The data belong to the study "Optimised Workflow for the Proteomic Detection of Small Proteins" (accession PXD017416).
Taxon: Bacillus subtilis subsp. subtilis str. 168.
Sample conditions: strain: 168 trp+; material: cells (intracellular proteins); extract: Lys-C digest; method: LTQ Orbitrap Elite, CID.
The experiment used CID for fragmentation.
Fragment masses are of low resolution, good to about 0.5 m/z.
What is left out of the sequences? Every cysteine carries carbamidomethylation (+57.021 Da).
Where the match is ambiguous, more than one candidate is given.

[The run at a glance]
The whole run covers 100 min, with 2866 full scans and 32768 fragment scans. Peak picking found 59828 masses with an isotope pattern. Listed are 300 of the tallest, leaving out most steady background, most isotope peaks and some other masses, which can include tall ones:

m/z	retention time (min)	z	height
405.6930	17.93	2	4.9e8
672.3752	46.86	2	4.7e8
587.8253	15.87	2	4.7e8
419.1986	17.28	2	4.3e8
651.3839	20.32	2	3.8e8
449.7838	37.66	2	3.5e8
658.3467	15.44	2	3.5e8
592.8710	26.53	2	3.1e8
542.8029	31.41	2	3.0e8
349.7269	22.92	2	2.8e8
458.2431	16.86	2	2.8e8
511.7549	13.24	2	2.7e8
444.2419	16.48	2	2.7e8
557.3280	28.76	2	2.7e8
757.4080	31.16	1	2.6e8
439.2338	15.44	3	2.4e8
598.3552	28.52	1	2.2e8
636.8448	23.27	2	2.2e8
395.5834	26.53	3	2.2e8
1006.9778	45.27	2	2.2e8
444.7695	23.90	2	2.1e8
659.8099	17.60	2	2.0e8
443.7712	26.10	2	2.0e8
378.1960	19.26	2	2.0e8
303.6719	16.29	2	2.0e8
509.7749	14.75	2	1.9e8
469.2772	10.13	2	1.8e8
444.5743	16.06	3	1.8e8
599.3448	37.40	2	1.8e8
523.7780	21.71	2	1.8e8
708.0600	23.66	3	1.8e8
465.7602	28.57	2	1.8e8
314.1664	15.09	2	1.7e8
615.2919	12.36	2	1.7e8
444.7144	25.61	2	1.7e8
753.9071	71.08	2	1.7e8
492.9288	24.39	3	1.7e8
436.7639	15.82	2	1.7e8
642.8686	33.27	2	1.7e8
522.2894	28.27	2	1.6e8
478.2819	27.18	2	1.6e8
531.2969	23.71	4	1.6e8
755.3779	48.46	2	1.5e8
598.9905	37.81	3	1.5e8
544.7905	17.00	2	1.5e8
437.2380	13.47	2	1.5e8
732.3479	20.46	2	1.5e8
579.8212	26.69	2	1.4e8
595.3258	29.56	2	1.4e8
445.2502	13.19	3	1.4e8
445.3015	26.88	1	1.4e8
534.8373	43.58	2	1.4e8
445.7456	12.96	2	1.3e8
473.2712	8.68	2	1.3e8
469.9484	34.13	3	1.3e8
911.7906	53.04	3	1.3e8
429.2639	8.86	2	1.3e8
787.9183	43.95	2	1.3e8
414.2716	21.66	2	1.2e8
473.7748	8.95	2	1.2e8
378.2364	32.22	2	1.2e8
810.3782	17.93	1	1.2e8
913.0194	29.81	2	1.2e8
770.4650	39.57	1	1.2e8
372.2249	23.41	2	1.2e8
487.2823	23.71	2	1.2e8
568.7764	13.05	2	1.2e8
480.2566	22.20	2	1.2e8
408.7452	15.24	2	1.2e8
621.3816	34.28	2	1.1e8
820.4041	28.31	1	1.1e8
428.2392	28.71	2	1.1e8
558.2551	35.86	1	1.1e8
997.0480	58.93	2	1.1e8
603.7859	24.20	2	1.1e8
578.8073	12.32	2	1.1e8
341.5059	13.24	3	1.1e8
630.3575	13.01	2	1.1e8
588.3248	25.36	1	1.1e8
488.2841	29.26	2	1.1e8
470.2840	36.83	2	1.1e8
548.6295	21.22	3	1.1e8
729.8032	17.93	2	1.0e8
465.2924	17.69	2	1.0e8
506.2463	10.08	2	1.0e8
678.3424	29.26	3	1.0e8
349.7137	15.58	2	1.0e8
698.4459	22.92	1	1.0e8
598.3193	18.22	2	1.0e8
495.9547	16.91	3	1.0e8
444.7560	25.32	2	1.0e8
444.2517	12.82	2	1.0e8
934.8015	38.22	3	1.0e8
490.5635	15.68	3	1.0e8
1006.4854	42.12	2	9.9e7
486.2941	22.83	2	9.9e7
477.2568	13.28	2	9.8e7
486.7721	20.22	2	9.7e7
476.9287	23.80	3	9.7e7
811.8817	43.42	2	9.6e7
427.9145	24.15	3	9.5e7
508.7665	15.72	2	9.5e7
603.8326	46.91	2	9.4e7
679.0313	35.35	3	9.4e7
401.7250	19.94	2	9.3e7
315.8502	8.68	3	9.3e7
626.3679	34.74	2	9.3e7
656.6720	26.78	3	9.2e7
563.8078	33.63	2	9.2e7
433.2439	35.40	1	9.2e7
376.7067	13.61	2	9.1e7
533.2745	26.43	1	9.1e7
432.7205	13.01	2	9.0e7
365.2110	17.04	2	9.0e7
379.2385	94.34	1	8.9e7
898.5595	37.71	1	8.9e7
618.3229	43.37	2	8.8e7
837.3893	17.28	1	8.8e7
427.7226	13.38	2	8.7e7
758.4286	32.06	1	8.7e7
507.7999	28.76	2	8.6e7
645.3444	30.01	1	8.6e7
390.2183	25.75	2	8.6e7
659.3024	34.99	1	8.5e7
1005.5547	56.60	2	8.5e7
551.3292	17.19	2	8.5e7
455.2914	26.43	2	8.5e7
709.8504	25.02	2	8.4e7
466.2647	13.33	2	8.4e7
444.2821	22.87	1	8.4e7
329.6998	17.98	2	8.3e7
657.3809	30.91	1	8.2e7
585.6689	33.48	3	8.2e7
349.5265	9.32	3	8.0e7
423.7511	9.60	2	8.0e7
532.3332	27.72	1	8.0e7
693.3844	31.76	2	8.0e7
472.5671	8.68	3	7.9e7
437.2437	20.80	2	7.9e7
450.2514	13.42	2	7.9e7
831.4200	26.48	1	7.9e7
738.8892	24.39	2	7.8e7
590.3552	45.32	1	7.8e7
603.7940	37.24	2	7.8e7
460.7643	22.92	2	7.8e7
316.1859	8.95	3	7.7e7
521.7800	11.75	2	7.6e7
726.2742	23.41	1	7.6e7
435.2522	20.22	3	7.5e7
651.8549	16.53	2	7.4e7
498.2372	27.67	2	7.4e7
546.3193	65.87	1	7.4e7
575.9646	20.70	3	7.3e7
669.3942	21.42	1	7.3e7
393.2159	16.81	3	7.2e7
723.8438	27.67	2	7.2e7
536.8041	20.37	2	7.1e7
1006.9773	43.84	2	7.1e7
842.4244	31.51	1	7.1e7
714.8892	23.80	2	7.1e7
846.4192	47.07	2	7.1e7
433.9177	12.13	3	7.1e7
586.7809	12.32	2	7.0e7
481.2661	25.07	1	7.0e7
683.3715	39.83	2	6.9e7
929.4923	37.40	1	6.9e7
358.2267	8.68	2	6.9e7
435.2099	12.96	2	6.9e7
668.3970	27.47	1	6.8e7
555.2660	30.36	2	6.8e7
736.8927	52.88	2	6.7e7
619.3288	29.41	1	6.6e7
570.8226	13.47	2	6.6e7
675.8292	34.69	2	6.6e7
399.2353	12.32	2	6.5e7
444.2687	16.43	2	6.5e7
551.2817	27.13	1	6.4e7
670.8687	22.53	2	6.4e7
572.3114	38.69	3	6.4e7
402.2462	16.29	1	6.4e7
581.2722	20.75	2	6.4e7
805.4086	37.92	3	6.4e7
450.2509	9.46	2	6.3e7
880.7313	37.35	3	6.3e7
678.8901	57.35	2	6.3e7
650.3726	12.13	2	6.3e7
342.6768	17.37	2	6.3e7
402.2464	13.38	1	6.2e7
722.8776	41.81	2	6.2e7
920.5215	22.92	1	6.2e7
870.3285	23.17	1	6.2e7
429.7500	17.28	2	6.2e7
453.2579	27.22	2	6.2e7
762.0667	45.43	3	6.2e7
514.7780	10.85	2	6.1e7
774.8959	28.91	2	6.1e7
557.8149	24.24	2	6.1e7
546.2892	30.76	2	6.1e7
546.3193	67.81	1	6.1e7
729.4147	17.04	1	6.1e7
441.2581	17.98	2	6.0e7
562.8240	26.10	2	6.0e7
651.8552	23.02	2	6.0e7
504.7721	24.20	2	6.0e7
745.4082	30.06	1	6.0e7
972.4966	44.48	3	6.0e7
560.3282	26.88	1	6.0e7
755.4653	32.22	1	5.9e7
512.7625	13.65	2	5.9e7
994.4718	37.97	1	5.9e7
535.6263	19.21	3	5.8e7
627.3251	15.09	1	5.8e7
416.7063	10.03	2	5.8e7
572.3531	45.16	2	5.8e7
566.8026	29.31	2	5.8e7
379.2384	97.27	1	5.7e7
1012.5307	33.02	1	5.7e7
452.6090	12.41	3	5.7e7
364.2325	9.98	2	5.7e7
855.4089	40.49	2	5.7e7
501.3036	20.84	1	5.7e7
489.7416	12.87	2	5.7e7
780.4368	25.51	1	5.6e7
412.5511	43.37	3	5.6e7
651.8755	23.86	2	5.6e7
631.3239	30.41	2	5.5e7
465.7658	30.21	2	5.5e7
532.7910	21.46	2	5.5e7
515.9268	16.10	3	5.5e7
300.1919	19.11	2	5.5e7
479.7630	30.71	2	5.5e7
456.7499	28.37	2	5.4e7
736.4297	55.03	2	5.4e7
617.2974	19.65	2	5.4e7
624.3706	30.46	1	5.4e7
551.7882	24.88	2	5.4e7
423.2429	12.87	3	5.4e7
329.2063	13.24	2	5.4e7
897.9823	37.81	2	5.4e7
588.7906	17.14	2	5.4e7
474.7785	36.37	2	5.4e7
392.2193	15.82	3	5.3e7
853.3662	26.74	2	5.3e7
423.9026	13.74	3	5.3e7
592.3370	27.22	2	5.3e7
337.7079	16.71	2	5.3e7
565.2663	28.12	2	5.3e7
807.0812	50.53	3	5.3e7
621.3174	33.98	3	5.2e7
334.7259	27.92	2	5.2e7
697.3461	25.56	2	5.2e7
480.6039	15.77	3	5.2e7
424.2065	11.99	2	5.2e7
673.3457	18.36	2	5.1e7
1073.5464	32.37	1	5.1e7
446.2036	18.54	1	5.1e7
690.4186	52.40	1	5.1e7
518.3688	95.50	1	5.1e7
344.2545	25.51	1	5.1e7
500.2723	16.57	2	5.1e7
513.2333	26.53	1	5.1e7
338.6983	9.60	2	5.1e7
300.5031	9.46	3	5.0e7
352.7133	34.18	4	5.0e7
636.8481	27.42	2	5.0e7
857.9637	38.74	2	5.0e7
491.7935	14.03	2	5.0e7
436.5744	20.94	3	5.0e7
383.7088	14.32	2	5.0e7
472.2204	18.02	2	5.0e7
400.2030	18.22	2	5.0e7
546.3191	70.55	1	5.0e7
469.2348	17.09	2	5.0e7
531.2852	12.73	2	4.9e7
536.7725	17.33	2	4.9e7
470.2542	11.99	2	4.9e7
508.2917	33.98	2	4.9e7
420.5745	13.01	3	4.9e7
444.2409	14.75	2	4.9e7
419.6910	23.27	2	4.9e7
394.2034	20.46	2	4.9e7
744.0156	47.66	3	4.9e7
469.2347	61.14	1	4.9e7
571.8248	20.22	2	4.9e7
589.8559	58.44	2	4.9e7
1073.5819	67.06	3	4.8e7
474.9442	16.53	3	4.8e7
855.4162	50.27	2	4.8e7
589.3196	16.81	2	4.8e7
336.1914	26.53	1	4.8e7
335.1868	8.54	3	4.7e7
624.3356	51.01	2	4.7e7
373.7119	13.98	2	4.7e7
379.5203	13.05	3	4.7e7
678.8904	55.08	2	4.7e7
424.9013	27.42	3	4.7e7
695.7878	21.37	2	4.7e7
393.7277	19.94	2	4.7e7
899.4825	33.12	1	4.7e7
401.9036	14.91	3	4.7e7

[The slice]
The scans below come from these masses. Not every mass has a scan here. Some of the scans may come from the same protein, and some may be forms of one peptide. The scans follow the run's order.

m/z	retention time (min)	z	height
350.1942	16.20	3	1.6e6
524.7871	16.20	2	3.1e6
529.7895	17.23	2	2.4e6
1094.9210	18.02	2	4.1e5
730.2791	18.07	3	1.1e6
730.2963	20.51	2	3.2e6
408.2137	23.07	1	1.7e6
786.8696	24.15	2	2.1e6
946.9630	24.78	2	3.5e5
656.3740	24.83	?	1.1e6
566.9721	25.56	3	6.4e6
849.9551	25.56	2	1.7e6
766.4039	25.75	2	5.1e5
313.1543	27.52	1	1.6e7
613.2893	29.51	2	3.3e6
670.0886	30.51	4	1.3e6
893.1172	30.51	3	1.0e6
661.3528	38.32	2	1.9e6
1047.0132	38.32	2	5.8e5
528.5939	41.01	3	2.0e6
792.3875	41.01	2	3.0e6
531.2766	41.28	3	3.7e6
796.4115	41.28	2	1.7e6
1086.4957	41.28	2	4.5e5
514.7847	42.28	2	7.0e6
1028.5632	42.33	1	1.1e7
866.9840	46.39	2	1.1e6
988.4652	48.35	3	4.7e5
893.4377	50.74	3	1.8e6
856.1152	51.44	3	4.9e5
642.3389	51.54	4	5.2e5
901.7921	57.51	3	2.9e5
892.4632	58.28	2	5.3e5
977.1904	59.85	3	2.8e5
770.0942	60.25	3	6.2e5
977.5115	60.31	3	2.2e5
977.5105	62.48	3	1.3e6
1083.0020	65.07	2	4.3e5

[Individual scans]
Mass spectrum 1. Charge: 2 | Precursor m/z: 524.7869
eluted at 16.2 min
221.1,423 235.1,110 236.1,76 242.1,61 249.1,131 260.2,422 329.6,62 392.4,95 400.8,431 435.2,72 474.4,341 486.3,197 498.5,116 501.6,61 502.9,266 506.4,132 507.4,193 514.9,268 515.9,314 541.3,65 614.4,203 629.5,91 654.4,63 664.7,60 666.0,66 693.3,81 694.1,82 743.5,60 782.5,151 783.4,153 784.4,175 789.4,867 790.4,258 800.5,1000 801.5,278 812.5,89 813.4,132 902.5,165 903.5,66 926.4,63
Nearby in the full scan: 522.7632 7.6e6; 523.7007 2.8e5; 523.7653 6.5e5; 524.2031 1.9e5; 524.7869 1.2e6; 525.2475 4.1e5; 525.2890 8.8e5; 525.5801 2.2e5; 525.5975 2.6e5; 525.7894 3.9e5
Peaks accounted for: y2+ (260.2), y4+ (486.3), y5+ (614.4), y6+ (743.5), y7+ (800.5), y7++ (400.8), y8++ (474.4), b2+ (249.1), b4+ (435.2), b7+ (789.4), b8+ (902.5), y2-H2O+ (242.1), y7-H2O+ (782.5), y7-NH3+ (783.4), a2+ (221.1), prec-H2O++ (515.9), b7+ 13C (790.4), y7+ 13C (801.5), b8+ 13C (903.5)
Suggested sequence: TFGEKPELK
Confidence in the match: 99%
Other candidates: n/a

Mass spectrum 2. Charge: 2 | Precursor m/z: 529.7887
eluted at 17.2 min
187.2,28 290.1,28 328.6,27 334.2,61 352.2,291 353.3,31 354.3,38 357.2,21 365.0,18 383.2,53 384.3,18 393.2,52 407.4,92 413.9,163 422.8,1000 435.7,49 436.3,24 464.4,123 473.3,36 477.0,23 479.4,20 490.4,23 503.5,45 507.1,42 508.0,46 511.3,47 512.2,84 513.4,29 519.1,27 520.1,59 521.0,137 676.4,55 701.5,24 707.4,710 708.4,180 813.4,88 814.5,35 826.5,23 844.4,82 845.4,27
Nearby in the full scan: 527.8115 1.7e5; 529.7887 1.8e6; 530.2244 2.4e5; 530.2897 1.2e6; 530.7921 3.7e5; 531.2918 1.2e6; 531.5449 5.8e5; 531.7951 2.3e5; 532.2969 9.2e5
Peaks accounted for: y4+ (383.2), y7+ (707.4), y7++ (354.3), y8+ (844.4), y8++ (422.8), b3+ (352.2), b6+ (676.4), b7+ (813.4), b7++ (407.4), b9++ (464.4), b3-H2O+ (334.2), a2+ (187.2), prec-H2O++ (521.0), b3+ 13C (353.3), y4+ 13C (384.3), y7+ 13C (708.4), b7+ 13C (814.5), y8+ 13C (845.4)
Suggested sequence: TLHPNIHGGL
Confidence in the match: 99%
Other candidates: n/a

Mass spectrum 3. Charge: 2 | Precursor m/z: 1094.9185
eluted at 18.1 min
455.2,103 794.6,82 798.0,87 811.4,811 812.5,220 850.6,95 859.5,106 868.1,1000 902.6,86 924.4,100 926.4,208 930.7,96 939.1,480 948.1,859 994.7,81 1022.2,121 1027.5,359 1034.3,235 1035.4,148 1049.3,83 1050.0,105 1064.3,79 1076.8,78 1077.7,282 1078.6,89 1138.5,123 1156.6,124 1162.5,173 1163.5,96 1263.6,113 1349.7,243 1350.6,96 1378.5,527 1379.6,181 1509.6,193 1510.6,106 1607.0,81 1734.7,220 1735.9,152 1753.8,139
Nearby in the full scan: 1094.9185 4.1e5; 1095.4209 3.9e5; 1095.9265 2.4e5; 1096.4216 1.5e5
Peaks accounted for: y7+ (811.4), y8+ (926.4), y9+ (1027.5), y12+ (1349.7), y13+ (1509.6), y15+ (1734.7), y15++ (868.1), y16++ (948.1), b3+ (455.2), b8+ (1034.3), b9+ (1162.5), b10+ (1263.6), b11+ (1378.5), b15+ (1753.8), b17++ (1022.2), y10-NH3+ (1138.5), y16-H2O++ (939.1), y7+ 13C (812.5), b8+ 13C (1035.4), b9+ 13C (1163.5), y12+ 13C (1350.6), b11+ 13C (1379.6), y13+ 13C (1510.6), y15+ 13C (1735.9)
Suggested sequence: MYCPQCGHQTDGGNFCEK
Confidence in the match: 99%
Other candidates: n/a

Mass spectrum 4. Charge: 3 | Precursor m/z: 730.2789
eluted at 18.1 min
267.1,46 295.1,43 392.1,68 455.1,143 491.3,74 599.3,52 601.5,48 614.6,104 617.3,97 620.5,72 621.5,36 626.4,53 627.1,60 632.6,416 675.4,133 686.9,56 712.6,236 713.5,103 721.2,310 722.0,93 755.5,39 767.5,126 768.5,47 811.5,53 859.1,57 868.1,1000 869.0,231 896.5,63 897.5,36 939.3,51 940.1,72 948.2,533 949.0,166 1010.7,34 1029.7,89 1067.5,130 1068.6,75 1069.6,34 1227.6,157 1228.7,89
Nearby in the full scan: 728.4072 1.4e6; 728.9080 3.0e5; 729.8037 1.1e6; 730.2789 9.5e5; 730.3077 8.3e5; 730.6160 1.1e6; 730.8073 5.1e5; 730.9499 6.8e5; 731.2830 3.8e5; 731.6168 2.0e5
The same neutral mass as scan 3, at another charge and at about the same time. Shared peaks include scan 3's b3+, y7+, y15++ and y16++.
Peaks accounted for: y7+ (811.5), y12++ (675.4), y13++ (755.5), y15++ (868.1), y16++ (948.2), y17++ (1029.7), y17+++ (686.9), b2+ (295.1), b3+ (455.1), a2+ (267.1), b10++ or y16+++ (632.6)
Suggested sequence: MYCPQCGHQTDGGNFCEK
Confidence in the match: 90%
Other candidates: n/a

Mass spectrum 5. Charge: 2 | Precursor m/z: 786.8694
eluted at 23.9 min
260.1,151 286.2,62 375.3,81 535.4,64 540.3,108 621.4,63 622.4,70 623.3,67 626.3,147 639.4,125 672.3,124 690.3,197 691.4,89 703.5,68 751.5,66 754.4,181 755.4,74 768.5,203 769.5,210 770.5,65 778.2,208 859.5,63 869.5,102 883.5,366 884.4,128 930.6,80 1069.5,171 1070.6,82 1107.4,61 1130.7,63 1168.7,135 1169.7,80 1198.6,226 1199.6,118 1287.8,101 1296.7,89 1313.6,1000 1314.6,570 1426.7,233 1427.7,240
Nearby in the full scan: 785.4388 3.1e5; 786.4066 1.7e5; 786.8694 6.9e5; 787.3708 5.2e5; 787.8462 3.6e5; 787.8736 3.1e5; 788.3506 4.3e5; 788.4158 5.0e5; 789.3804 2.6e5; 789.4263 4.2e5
Peaks accounted for: y2+ (260.1), y3+ (375.3), y5+ (690.3), y10+ (1287.8), b2+ (286.2), b5+ (626.3), b6+ (754.4), b7+ (883.5), b8+ (1069.5), b8++ (535.4), b9+ (1198.6), b10+ (1313.6), b11+ (1426.7), y7-NH3+ (930.6), prec-H2O++ (778.2), y5+ 13C (691.4), b6+ 13C (755.4), b7+ 13C (884.4), b8+ 13C (1070.6), b9+ 13C (1199.6), b10+ 13C (1314.6), b11+ 13C (1427.7)
Suggested sequence: REPNEQEWEDLK
Confidence in the match: 99%
Other candidates: n/a

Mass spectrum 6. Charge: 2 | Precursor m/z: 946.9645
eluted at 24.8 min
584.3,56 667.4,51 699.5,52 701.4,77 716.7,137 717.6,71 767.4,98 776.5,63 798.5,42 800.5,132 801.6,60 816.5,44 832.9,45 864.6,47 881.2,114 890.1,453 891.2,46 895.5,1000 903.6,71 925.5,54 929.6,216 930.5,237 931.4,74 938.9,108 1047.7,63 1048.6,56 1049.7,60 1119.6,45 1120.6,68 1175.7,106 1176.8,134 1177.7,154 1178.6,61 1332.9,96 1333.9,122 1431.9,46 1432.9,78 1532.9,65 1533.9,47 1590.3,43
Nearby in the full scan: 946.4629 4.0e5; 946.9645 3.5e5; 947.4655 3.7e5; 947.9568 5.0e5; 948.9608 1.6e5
Peaks accounted for: y11+ (1119.6), y12+ (1176.8), y14+ (1332.9), y15+ (1431.9), y15++ (716.7), y16+ (1532.9), b14+ (1432.9), b7-H2O+ (699.5), y16+ 13C (1533.9)
Suggested sequence: DNMTVGVGAGQMN(+0.98)RVGSAK
Confidence in the match: 20%
Other candidates: DNMTVGVGAGQ(+0.98)MNRVGSAK (5%)

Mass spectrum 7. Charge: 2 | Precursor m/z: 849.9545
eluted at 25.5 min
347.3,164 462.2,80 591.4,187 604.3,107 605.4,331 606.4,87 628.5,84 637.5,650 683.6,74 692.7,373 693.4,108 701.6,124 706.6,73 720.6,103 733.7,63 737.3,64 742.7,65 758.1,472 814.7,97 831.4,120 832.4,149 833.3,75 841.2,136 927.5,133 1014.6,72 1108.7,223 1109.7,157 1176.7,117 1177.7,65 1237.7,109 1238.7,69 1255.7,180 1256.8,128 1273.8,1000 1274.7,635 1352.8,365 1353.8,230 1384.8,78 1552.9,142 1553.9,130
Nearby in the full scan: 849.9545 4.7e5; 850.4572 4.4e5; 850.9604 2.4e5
Peaks accounted for: y3+ (347.3), y4+ (462.2), y5+ (591.4), y11+ (1176.7), y12+ (1273.8), y13++ (701.6), y14++ (758.1), y15++ (814.7), b11+ (1108.7), b12+ (1237.7), b13+ (1352.8), b14++ (720.6), b15+ (1552.9), y12-H2O+ (1255.7), y12-H2O++ (628.5), y13-NH3+ (1384.8), y13-H2O++ (692.7), b7+ or y12++ (637.5), prec-H2O++ (841.2), b11+ 13C (1109.7), y11+ 13C (1177.7), b12+ 13C (1238.7), y12-H2O+ 13C (1256.8), y12+ 13C (1274.7), b13+ 13C (1353.8), b15+ 13C (1553.9)
Suggested sequence: AIIQPGGSIRDEDSIK
Confidence in the match: 99%
Other candidates: n/a

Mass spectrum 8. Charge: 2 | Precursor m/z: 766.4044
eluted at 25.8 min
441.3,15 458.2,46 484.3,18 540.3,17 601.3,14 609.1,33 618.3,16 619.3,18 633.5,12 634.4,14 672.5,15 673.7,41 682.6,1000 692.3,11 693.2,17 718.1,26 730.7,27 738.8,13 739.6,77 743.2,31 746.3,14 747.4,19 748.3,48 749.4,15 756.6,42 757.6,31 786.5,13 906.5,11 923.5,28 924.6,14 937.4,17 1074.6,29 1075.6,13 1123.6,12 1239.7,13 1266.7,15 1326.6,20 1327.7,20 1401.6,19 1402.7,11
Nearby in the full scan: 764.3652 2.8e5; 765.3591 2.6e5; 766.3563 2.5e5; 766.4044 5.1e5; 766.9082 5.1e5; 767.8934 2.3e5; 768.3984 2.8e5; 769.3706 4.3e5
Peaks accounted for: y4+ (458.2), y8+ (923.5), y12++ (682.6), y13++ (718.1), b10+ (1074.6), y8+ 13C (924.6), b10+ 13C (1075.6)
Suggested sequence: PAPPFVHNTLPGRE
Confidence in the match: 99%
Other candidates: n/a

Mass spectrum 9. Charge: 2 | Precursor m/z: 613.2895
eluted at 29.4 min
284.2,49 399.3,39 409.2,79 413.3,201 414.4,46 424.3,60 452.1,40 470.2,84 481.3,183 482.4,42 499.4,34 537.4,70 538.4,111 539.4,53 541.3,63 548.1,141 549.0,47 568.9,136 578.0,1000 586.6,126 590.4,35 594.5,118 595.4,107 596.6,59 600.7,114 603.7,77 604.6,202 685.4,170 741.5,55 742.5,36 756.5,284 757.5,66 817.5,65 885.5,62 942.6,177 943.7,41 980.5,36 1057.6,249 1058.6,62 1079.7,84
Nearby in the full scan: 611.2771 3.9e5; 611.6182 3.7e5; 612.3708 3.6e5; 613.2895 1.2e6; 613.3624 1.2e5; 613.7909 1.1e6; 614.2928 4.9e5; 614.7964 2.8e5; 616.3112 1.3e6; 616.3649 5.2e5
Peaks accounted for: y3+ (409.2), y4+ (538.4), y5+ (685.4), y6+ (756.5), y7+ (885.5), y8+ (942.6), y9+ (1057.6), y10++ (578.0), b3+ (284.2), b5+ (470.2), b6+ (541.3), b8+ (817.5), b9+ (980.5), b10+ (1079.7), y10-H2O++ (568.9), prec-H2O++ (604.6), y4+ 13C (539.4), y6+ 13C (757.5), y8+ 13C (943.7), y9+ 13C (1058.6)
Suggested sequence: APDGEAFEYVK
Confidence in the match: 99%
Other candidates: n/a

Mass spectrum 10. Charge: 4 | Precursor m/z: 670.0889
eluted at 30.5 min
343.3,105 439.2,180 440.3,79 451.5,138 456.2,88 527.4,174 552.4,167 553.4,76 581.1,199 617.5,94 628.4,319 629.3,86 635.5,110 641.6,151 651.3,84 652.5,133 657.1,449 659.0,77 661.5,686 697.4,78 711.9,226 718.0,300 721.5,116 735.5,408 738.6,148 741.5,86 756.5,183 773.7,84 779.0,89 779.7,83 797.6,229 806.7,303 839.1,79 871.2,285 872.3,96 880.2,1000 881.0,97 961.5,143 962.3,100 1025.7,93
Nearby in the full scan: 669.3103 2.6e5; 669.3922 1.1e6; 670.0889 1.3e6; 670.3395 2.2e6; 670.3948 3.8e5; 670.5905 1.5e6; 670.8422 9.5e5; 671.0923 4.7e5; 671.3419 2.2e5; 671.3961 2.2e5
Peaks accounted for: y3+ (343.3), y4+ (456.2), y5+ (527.4), y6+ (628.4), y7+ (756.5), b14++ (806.7), b15++ (880.2), b16++ (961.5), b16+++ (641.6), b17++ (1025.7), b18+++ (718.0), b19+++ (741.5), b14-H2O++ (797.6), y6+ 13C (629.3)
Suggested sequence: QSLRYGENPHQEATFYQTALPVK
Confidence in the match: 90%
Other candidates: n/a

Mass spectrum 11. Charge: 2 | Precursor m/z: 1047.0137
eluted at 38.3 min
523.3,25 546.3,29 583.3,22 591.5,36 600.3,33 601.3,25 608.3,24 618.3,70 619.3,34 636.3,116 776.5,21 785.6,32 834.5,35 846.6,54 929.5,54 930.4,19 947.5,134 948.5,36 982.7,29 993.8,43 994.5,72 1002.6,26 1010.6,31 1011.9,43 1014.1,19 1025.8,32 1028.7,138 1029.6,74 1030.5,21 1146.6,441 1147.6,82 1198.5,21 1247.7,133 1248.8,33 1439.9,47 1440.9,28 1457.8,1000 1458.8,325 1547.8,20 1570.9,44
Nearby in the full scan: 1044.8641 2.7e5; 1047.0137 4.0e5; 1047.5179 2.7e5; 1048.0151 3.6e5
Peaks accounted for: y5+ (546.3), y7+ (776.5), y11+ (1146.6), y12+ (1247.7), y14+ (1457.8), y15+ (1570.9), b5+ (523.3), b6+ (636.3), b8+ (846.6), b9+ (947.5), b15+ (1547.8), y14-H2O+ (1439.9), b6-H2O+ (618.3), b9-H2O+ (929.5), a6+ (608.3), b9+ 13C (948.5), y11+ 13C (1147.6), y12+ 13C (1248.8), y14-H2O+ 13C (1440.9), y14+ 13C (1458.8)
Suggested sequence: YSSGQIPLTPSGEMVNGDIK
Confidence in the match: 90%
Other candidates: n/a

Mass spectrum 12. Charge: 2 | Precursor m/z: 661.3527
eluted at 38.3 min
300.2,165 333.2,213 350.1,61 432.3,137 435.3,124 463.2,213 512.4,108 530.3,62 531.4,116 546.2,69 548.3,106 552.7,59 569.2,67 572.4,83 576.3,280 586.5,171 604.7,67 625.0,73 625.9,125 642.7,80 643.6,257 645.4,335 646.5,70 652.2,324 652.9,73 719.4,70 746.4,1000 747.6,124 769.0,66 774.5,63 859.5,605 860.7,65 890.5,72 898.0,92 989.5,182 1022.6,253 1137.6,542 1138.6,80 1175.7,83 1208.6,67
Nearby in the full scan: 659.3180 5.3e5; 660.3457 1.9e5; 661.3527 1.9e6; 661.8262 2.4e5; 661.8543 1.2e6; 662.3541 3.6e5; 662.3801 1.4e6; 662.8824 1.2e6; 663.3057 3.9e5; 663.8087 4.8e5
Peaks accounted for: y3+ (333.2), y4+ (432.3), y5+ (531.4), y6+ (645.4), y7+ (746.4), y8+ (859.5), y9+ (1022.6), y10+ (1137.6), y10++ (569.2), y11+ (1208.6), b3+ (300.2), b4+ (463.2), b5+ (576.3), b8+ (890.5), b9+ (989.5), b11+ (1175.7), b7-NH3+ (774.5), a4+ (435.3), a5+ (548.3), prec-H2O++ (652.2), y6+ 13C (646.5), y7+ 13C (747.6), y8+ 13C (860.7), y10+ 13C (1138.6)
Suggested sequence: IADYLTNVVGEK
Confidence in the match: 99%
Other candidates: n/a

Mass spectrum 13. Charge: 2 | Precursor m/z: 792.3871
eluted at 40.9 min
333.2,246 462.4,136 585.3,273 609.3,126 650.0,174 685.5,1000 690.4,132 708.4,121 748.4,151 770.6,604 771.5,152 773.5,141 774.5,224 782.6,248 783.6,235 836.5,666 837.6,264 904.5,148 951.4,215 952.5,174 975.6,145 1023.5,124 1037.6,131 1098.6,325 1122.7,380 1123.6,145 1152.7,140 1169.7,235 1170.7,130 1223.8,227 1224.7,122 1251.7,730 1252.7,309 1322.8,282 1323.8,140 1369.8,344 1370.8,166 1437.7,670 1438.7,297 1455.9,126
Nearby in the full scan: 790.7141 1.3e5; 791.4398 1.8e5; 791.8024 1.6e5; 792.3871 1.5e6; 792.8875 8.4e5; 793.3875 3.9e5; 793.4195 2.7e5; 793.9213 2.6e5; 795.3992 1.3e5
Peaks accounted for: y3+ (333.2), y4+ (462.4), y5+ (609.3), y7+ (836.5), y8+ (951.4), y9+ (1098.6), y10+ (1169.7), y10++ (585.3), y11++ (650.0), y12+ (1369.8), y12++ (685.5), b7+ (748.4), b8+ (904.5), b9+ (975.6), b10+ (1122.7), b11+ (1251.7), b12+ (1322.8), b13+ (1437.7), y10-NH3+ (1152.7), y7+ 13C (837.6), b10+ 13C (1123.6), y10+ 13C (1170.7), b11+ 13C (1252.7), b12+ 13C (1323.8), y12+ 13C (1370.8), b13+ 13C (1438.7)
Suggested sequence: TIAEAFDRAFEADK
Confidence in the match: 99%
Other candidates: n/a

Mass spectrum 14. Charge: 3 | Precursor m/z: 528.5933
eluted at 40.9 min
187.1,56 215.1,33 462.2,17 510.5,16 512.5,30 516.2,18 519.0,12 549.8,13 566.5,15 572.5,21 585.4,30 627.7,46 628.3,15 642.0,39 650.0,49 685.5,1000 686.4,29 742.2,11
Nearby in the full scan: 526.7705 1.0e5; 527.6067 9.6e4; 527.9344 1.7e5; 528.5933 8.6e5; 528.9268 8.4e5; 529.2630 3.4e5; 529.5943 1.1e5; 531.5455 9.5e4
Same neutral mass as scan 13, in a different charge state and at about the same time. Shared peaks include scan 13's y10++, y11++ and y12++.
Peaks accounted for: y10++ (585.4), y11++ (650.0), y12++ (685.5), b2+ (215.1), a2+ (187.1)
Suggested sequence: TIAEAFDRAFEADK
Confidence in the match: 90%
Other candidates: n/a

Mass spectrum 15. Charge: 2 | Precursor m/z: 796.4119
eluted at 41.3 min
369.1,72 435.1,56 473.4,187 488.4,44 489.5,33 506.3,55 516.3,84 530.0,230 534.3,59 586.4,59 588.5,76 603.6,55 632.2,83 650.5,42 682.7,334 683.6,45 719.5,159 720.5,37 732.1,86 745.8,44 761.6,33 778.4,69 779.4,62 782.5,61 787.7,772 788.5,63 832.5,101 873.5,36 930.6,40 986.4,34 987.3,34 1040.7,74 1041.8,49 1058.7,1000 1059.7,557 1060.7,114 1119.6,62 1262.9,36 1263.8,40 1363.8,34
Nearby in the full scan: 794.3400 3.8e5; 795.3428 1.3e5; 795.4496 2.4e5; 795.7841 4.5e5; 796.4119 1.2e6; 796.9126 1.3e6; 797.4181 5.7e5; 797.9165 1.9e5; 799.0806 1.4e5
Peaks accounted for: y4+ (473.4), y5+ (588.5), y6+ (719.5), y7+ (832.5), y9+ (1058.7), y9++ (530.0), y11++ (632.2), y12+ (1363.8), y12++ (682.7), y13++ (732.1), b5+ (534.3), b8+ (873.5), b10+ (1119.6), y9-H2O+ (1040.7), b4-H2O+ (369.1), b5-H2O+ (516.3), a5+ (506.3), prec-H2O++ (787.7), y6+ 13C (720.5), y9-H2O+ 13C (1041.8), y9+ 13C (1059.7)
Suggested sequence: EVTGFPEIMDGRLK
Confidence in the match: 99%
Other candidates: n/a

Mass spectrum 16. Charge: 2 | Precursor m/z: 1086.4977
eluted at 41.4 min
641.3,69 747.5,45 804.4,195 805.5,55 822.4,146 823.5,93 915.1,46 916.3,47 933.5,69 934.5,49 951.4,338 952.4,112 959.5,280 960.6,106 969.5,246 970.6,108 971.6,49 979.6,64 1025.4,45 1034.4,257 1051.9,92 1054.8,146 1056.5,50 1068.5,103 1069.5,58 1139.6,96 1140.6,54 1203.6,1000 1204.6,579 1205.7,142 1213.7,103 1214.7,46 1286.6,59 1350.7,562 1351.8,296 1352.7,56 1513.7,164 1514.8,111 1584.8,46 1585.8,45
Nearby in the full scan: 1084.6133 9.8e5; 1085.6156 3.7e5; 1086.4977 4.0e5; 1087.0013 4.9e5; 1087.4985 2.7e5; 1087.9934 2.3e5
Peaks accounted for: y7+ (747.5), y9+ (959.5), y11+ (1203.6), y12+ (1350.7), y13+ (1513.7), y14+ (1584.8), b9+ (822.4), b10+ (969.5), b12+ (1213.7), b8-H2O+ (641.3), b9-H2O+ (804.4), b10-H2O+ (951.4), b9-H2O+ 13C (805.5), b9+ 13C (823.5), b10-H2O+ 13C (952.4), y9+ 13C (960.6), b10+ 13C (970.6), y11+ 13C (1204.6), b12+ 13C (1214.7), y12+ 13C (1351.8), y13+ 13C (1514.8), y14+ 13C (1585.8)
Suggested sequence: GSALGSDAYFPM(+15.99)PDTVEEAAK
Confidence in the match: 90%
Other candidates: n/a

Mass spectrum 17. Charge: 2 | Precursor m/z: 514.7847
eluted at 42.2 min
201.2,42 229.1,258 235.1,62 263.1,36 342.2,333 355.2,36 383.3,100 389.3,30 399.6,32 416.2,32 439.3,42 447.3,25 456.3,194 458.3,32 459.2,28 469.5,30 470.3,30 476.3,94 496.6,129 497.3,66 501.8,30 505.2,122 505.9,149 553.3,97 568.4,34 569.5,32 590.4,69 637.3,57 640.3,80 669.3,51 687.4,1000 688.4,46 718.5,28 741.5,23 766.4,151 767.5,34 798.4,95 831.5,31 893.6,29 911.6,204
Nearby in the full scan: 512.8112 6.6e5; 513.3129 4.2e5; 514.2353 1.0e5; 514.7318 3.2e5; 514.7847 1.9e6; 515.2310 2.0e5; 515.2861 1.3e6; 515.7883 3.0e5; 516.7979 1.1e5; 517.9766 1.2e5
Peaks accounted for: y4+ (476.3), y7+ (687.4), b2+ (229.1), b3+ (342.2), b5+ (456.3), b6+ (553.3), b8+ (741.5), y7-H2O+ (669.3), b5-NH3+ (439.3), a2+ (201.2), prec-H2O++ (505.9), y7+ 13C (688.4)
Suggested sequence: IDIGGPGMLR
Confidence in the match: 99%
Other candidates: n/a

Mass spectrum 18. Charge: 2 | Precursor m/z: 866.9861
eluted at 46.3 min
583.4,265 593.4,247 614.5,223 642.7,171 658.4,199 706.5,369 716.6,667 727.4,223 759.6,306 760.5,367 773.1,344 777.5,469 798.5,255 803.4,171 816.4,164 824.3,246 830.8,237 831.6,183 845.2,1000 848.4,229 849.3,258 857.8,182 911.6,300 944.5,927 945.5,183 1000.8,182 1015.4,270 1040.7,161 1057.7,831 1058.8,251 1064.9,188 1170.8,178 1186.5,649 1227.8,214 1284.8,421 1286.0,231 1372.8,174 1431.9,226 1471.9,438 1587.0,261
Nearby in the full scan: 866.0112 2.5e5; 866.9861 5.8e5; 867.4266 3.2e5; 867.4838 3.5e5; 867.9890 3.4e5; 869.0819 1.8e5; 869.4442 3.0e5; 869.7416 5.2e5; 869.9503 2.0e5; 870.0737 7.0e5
Peaks accounted for: y6+ (760.5), y8+ (944.5), y9+ (1057.7), y10+ (1170.8), y11+ (1227.8), y11++ (614.5), y12+ (1284.8), y13+ (1431.9), y13++ (716.6), y14++ (773.1), b13+ (1372.8), b14+ (1471.9), b15+ (1587.0), y9-NH3+ (1040.7), b7-H2O+ (658.4), y8+ 13C (945.5), y9+ 13C (1058.8), y12+ 13C (1286.0)
Suggested sequence: TSIFGGIIALNREVDK
Confidence in the match: 99%
Other candidates: n/a

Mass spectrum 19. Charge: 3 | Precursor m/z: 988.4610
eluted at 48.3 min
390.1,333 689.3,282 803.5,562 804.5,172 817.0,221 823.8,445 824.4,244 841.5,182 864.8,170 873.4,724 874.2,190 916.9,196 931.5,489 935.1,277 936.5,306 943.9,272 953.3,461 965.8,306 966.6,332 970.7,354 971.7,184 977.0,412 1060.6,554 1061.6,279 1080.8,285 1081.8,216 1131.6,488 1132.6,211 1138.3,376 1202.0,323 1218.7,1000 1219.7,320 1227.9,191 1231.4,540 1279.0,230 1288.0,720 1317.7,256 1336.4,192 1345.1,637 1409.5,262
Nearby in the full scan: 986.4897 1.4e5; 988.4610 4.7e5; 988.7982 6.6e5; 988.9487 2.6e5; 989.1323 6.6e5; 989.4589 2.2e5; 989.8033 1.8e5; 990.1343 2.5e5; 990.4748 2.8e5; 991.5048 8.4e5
Peaks accounted for: y3+ (390.1), y5+ (689.3), y6+ (803.5), y7+ (931.5), y8+ (1060.6), y9+ (1131.6), y10+ (1218.7), y11+ (1317.7), y14++ (817.0), b14++ (823.8), b15++ (873.4), b16++ (916.9), b20++ (1138.3), b21++ (1231.4), b22++ (1288.0), b23++ (1345.1), b15-H2O++ or b15-NH3++ (864.8), b17-H2O++ or b17-NH3++ (943.9), b22-H2O++ or b22-NH3++ (1279.0), b24++ or y24-H2O++ (1409.5), y6+ 13C (804.5), y8+ 13C (1061.6), y9+ 13C (1132.6), y10+ 13C (1219.7)
Suggested sequence: QEFSHQLINFSEGEVSAEQNWLNEK
Confidence in the match: 99%
Other candidates: n/a

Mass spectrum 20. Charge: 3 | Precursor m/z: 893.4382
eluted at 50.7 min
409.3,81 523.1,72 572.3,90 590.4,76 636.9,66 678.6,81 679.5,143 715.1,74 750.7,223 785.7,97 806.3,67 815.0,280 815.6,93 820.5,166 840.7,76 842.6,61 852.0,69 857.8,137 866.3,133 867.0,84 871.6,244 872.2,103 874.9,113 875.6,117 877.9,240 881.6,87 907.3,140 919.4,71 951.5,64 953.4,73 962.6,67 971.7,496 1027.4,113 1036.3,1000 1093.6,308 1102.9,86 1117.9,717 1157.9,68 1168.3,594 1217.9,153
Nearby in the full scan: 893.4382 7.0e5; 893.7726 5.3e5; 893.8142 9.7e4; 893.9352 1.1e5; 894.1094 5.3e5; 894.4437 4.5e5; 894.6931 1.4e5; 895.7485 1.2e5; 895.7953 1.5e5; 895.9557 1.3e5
Peaks accounted for: y11++ (523.1), y13++ (636.9), y15++ (750.7), y16++ (815.0), y17++ (871.6), y18++ (907.3), y19++ (971.7), y20++ (1036.3), y21++ (1117.9), y22++ (1168.3), y23++ (1217.9), b7+ (866.3), b16++ (874.9), y19-H2O++ (962.6), b8-H2O+ (919.4)
Suggested sequence: EDVTYEEAIENIDIGGPGMLRAASK
Confidence in the match: 99%
Other candidates: n/a

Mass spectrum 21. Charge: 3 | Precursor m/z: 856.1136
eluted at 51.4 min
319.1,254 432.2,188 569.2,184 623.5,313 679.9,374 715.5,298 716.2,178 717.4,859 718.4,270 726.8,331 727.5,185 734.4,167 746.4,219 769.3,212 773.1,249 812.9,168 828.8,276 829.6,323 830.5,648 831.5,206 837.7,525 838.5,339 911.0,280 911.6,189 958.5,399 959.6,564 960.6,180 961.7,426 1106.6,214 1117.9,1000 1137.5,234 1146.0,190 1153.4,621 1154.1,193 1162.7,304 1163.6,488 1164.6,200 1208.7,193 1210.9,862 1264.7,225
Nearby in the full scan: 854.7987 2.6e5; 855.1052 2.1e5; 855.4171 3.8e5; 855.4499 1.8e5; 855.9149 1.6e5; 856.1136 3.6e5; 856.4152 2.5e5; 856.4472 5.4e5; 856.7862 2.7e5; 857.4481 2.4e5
Against scan 12, this peptide measures about 1244.63 Da heavier. Shared peaks include that scan's y4+, y7+, y10+ and y11+.
Peaks accounted for: y4+ (432.2), y7+ (746.4), y10+ (1137.5), y11+ (1208.7), b11++ (623.5), b12++ (679.9), b13++ (715.5), b14++ (773.1), b16++ (911.0), b17++ (961.7), b20++ (1117.9), b21++ (1146.0), b22++ (1210.9)
Suggested sequence: VFRHTAAYDALIADYLTNVVGEK
Confidence in the match: 99%
Other candidates: n/a

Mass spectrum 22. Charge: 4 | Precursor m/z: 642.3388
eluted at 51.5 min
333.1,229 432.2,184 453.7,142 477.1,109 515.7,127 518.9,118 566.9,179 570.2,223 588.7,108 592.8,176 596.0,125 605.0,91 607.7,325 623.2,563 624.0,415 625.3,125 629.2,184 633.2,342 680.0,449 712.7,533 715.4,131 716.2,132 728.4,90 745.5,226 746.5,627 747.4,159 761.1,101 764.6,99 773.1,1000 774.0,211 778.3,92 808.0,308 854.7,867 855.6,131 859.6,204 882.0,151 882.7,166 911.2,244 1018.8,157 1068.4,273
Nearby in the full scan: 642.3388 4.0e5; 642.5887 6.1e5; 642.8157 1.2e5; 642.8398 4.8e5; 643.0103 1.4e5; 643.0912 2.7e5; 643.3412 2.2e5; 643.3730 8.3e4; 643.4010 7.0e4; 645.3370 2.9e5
Same neutral mass as scan 21, at another charge and at about the same time. The peaks in common include scan 21's b11++, b12++, b13++, b14++, b16++, y4+ and y7+.
Peaks accounted for: y3+ (333.1), y4+ (432.2), y7+ (746.5), y8+ (859.6), y11++ (605.0), b10++ (566.9), b11++ (623.2), b12++ (680.0), b13++ (715.4), b14++ (773.1), b15++ (854.7), b15+++ (570.2), b16++ (911.2), b16+++ (607.7), b18++ (1018.8), b19++ (1068.4), y7-H2O+ (728.4), y11-H2O++ (596.0), b19+++ or b6+ (712.7), y7+ 13C (747.4)
Suggested sequence: VFRHTAAYDALIADYLTNVVGEK
Confidence in the match: 99%
Other candidates: n/a

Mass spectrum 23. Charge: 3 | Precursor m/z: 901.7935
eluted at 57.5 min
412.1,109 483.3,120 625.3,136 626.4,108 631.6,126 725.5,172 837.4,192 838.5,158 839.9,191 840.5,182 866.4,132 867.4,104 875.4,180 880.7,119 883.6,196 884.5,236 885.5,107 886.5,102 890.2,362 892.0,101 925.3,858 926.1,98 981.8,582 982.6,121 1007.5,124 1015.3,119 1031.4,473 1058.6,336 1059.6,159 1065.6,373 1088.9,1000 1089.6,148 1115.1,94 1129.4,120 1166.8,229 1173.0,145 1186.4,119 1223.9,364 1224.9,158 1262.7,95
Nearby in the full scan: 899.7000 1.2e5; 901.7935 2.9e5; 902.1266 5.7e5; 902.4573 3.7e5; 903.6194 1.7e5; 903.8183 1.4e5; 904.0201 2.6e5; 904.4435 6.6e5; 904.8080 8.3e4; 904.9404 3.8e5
Peaks accounted for: y11+ (1262.7), y15++ (839.9), y17++ (925.3), y18++ (981.8), y19++ (1031.4), y20++ (1088.9), y22++ (1166.8), y23++ (1223.9), b4-NH3+ (412.1), b6-H2O+ (625.3), b8-H2O+ (837.4), b10-H2O+ (1007.5), a9+ (884.5), y9+ or b20++ (1058.6)
Suggested sequence: QENGVDVIGISEVTGFPEIMDGRLK
Confidence in the match: 90%
Other candidates: n/a

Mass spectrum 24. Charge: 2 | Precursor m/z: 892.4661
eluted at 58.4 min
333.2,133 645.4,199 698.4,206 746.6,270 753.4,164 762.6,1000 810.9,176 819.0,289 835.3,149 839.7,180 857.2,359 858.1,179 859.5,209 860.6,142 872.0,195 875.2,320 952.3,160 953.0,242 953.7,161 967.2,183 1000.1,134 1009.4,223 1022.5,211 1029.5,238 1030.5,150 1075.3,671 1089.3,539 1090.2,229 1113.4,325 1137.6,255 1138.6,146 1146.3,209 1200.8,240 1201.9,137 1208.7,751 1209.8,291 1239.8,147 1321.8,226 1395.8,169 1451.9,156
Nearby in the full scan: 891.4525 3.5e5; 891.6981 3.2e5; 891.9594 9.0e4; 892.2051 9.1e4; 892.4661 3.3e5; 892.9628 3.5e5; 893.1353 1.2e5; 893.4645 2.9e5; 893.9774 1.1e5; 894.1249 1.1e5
Compared with scan 12, the neutral mass is about 462.23 Da heavier. Shared peaks include that scan's y3+, y6+, y7+, y8+, y9+, y10+ and y11+. Shifted by that mass: scan 12's b3+ to 762.6 (b7+ here), b9+ to 1451.9 (b13+ here).
Peaks accounted for: y3+ (333.2), y6+ (645.4), y7+ (746.6), y8+ (859.5), y9+ (1022.5), y10+ (1137.6), y11+ (1208.7), y12+ (1321.8), y14++ (753.4), y15++ (810.9), b7+ (762.6), b13+ (1451.9), y8+ 13C (860.6), y10+ 13C (1138.6), y11+ 13C (1209.8)
Suggested sequence: YDALIADYLTNVVGEK
Confidence in the match: 90%
Other candidates: n/a

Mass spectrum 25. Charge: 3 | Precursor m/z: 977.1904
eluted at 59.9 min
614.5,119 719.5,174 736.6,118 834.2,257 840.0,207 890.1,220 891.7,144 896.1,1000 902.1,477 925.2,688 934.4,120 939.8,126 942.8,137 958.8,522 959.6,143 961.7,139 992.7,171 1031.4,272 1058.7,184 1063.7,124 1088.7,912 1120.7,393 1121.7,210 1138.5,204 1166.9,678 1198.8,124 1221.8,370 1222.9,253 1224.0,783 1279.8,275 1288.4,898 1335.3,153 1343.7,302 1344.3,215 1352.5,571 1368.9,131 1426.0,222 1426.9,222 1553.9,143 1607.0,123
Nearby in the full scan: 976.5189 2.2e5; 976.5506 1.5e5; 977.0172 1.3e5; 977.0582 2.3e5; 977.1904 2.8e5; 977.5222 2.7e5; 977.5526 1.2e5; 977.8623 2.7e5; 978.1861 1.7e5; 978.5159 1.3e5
Compared with scan 23, the neutral mass is about 226.19 Da heavier. The peaks in common include that scan's y15++, y17++, y19++, y20++, y22++ and y23++.
Peaks accounted for: y6+ (719.5), y8+ (961.7), y9+ (1058.7), y15++ (840.0), y17++ (925.2), y19++ (1031.4), y20++ (1088.7), y21++ (1138.5), y22++ (1166.9), y23++ (1224.0), y24++ (1288.4), y25++ (1352.5), y25+++ (902.1), y26+++ (939.8), b7-H2O+ (736.6), b10-H2O+ (1063.7), b11-H2O+ (1120.7), b11-H2O+ 13C (1121.7)
Suggested sequence: LLQENGVDVIGISEVTGFPEIMDGRLK
Confidence in the match: 90%
Other candidates: n/a

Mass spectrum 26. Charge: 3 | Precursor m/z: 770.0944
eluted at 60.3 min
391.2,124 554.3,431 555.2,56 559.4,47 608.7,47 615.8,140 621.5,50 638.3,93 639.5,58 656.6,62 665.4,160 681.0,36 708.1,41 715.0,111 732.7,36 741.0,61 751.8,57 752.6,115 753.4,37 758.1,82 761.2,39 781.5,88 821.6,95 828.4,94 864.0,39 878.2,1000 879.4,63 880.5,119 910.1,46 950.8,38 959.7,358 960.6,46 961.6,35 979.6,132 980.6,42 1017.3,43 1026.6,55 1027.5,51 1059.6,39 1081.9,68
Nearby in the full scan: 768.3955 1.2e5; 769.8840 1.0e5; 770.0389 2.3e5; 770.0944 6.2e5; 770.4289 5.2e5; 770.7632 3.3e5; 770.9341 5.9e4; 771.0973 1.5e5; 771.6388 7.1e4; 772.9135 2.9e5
Peaks accounted for: y3+ (391.2), y4+ (554.3), y6+ (781.5), y7+ (880.5), y8+ (979.6), b10++ (559.4), b11++ (615.8), b12++ (665.4), b13++ (715.0), b15++ (821.6), b16++ (878.2), b17++ (959.7), y4+ 13C (555.2), y8+ 13C (980.6)
Suggested sequence: INEHGIQPIDLVVVNLYPFK
Confidence in the match: 99%
Other candidates: n/a

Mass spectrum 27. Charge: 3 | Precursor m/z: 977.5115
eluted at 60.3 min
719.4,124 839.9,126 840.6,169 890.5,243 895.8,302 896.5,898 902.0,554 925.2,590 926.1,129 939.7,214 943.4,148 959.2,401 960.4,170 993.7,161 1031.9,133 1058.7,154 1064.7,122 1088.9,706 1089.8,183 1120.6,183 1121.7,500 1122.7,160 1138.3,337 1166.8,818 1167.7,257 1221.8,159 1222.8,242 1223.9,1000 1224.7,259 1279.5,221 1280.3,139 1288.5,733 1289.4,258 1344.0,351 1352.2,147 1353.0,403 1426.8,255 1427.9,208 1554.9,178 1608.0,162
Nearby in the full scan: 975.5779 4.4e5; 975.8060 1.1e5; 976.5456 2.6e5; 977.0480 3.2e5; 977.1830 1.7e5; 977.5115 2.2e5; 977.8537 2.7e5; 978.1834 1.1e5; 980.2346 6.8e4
Peaks accounted for: y6+ (719.4), y9+ (1058.7), y15++ (839.9), y16++ (896.5), y17++ (925.2), y20++ (1088.9), y21++ (1138.3), y22++ (1166.8), y23++ (1223.9), y24++ (1288.5), y25++ (1353.0), y8-H2O+ (943.4)
Suggested sequence: LLQEN(+0.98)GVDVIGISEVTGFPEIMDGRLK
Confidence in the match: 25%
Other candidates: n/a

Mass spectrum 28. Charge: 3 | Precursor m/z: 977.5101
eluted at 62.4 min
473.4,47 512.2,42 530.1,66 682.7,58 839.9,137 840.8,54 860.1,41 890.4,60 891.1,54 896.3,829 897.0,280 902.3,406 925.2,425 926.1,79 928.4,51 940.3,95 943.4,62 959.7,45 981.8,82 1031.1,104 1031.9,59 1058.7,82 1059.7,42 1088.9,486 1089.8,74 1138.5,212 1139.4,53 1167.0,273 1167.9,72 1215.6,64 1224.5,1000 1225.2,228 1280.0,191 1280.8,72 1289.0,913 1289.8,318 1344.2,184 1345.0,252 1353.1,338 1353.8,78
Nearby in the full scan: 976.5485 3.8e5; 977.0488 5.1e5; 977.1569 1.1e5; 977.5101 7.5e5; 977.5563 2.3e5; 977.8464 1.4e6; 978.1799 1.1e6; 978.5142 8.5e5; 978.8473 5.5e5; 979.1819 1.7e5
Peaks accounted for: y4+ (473.4), y9+ (1058.7), y15++ (839.9), y16++ (896.3), y17++ (925.2), y18++ (981.8), y19++ (1031.1), y20++ (1088.9), y21++ (1138.5), y22++ (1167.0), y23++ (1224.5), y24++ (1289.0), y25++ (1353.1), y25+++ (902.3), y26+++ (940.3), y8-H2O+ (943.4), y24-H2O++ or y24-NH3++ (1280.0), y9+ 13C (1059.7)
Suggested sequence: LLQEN(+0.98)GVDVIGISEVTGFPEIMDGRLK
Confidence in the match: 35%
Other candidates: n/a

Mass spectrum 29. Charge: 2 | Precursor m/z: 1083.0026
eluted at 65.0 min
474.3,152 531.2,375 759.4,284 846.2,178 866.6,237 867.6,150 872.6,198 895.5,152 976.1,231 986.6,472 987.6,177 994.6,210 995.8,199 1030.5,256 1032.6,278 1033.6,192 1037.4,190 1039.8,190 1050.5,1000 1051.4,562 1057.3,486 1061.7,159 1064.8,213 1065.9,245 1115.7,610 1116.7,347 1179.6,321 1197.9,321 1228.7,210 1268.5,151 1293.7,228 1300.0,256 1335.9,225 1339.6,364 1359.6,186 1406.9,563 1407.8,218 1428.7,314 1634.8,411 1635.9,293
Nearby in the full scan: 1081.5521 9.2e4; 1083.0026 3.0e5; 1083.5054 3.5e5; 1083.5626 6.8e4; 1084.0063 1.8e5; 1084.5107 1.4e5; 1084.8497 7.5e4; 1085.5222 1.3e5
Peaks accounted for: y5+ (474.3), y6+ (531.2), y8+ (759.4), y9+ (872.6), y10+ (986.6), y11+ (1115.7), y12+ (1228.7), y13+ (1300.0), y14+ (1428.7), b7+ (866.6), b9+ (1050.5), b10+ (1179.6), b11+ (1293.7), b12+ (1406.9), b14+ (1634.8), b9-H2O+ (1032.6), b7+ 13C (867.6), y10+ 13C (987.6), b9-H2O+ 13C (1033.6), b9+ 13C (1051.4), y11+ 13C (1116.7), b12+ 13C (1407.8), b14+ 13C (1635.9)
Suggested sequence: EDVTYEEAIENIDIGGPGML
Confidence in the match: 90%
Other candidates: n/a

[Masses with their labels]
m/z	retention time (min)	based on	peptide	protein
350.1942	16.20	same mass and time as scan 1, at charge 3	TFGEKPELK	ydbD (or a close relative)
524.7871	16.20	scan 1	TFGEKPELK	ydbD (or a close relative)
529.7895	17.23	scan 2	TLHPNIHGGL	purH
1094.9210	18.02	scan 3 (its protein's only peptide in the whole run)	MYCPQCGHQTDGGNFCEK	yvbI (rests on one peptide)
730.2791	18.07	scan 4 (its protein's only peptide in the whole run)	MYCPQCGHQTDGGNFCEK	yvbI (rests on one peptide)
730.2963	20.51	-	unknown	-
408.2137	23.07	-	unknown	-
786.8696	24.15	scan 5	REPNEQEWEDLK	purH
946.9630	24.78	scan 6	DNMTVGVGAGQMN(+0.98)RVGSAK (only a guess)	purH, if the peptide is right
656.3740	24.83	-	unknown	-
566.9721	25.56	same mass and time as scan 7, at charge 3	AIIQPGGSIRDEDSIK	purH
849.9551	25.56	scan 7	AIIQPGGSIRDEDSIK	purH
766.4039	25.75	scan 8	PAPPFVHNTLPGRE	ydbD
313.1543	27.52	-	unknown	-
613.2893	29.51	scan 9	APDGEAFEYVK	ydbD (or a close relative)
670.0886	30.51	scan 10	QSLRYGENPHQEATFYQTALPVK	purH
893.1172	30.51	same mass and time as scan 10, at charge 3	QSLRYGENPHQEATFYQTALPVK	purH
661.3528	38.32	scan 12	IADYLTNVVGEK	purH
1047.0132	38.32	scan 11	YSSGQIPLTPSGEMVNGDIK	ridA
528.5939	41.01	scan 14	TIAEAFDRAFEADK	purH
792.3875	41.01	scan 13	TIAEAFDRAFEADK	purH
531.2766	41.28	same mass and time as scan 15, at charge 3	EVTGFPEIMDGRLK	purH
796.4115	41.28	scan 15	EVTGFPEIMDGRLK	purH
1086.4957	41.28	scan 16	GSALGSDAYFPM(+15.99)PDTVEEAAK	purH
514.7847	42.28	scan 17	IDIGGPGMLR	purH
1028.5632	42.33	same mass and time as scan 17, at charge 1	IDIGGPGMLR	purH
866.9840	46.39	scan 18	TSIFGGIIALNREVDK	purH
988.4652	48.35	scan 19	QEFSHQLINFSEGEVSAEQNWLNEK	ydbD
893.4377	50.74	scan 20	EDVTYEEAIENIDIGGPGMLRAASK	purH
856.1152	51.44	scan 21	VFRHTAAYDALIADYLTNVVGEK	purH
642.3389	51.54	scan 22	VFRHTAAYDALIADYLTNVVGEK	purH
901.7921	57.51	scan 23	QENGVDVIGISEVTGFPEIMDGRLK	purH
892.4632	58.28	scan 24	YDALIADYLTNVVGEK	purH
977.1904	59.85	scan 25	LLQENGVDVIGISEVTGFPEIMDGRLK	purH
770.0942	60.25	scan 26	INEHGIQPIDLVVVNLYPFK	purH
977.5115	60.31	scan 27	LLQEN(+0.98)GVDVIGISEVTGFPEIMDGRLK (only a guess)	purH, if the peptide is right
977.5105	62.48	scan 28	LLQEN(+0.98)GVDVIGISEVTGFPEIMDGRLK (only a guess)	purH, if the peptide is right
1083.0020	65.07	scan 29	EDVTYEEAIENIDIGGPGML	purH

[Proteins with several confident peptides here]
- Scans 1, 8, 9 and 19: 4 peptides of Manganese catalase (ydbD, P80878). These scans cover residues 212-247 and 251-273 of its 273 residues. 2 of the peptides could also come from a close relative.
- Scans 2, 5, 7, 10, 12, 13, 14, 15, 16, 17, 18, 20, 21, 22, 23, 24, 25, 26 and 29: 17 peptides of Bifunctional purine biosynthesis protein PurH (purH, P12048). These scans cover residues 39-75, 88-107, 113-137, 176-198, 211-233, 286-315, 393-404, 453-473 and 478-493 of its 512 residues. Scans 6, 27 and 28 may belong here too.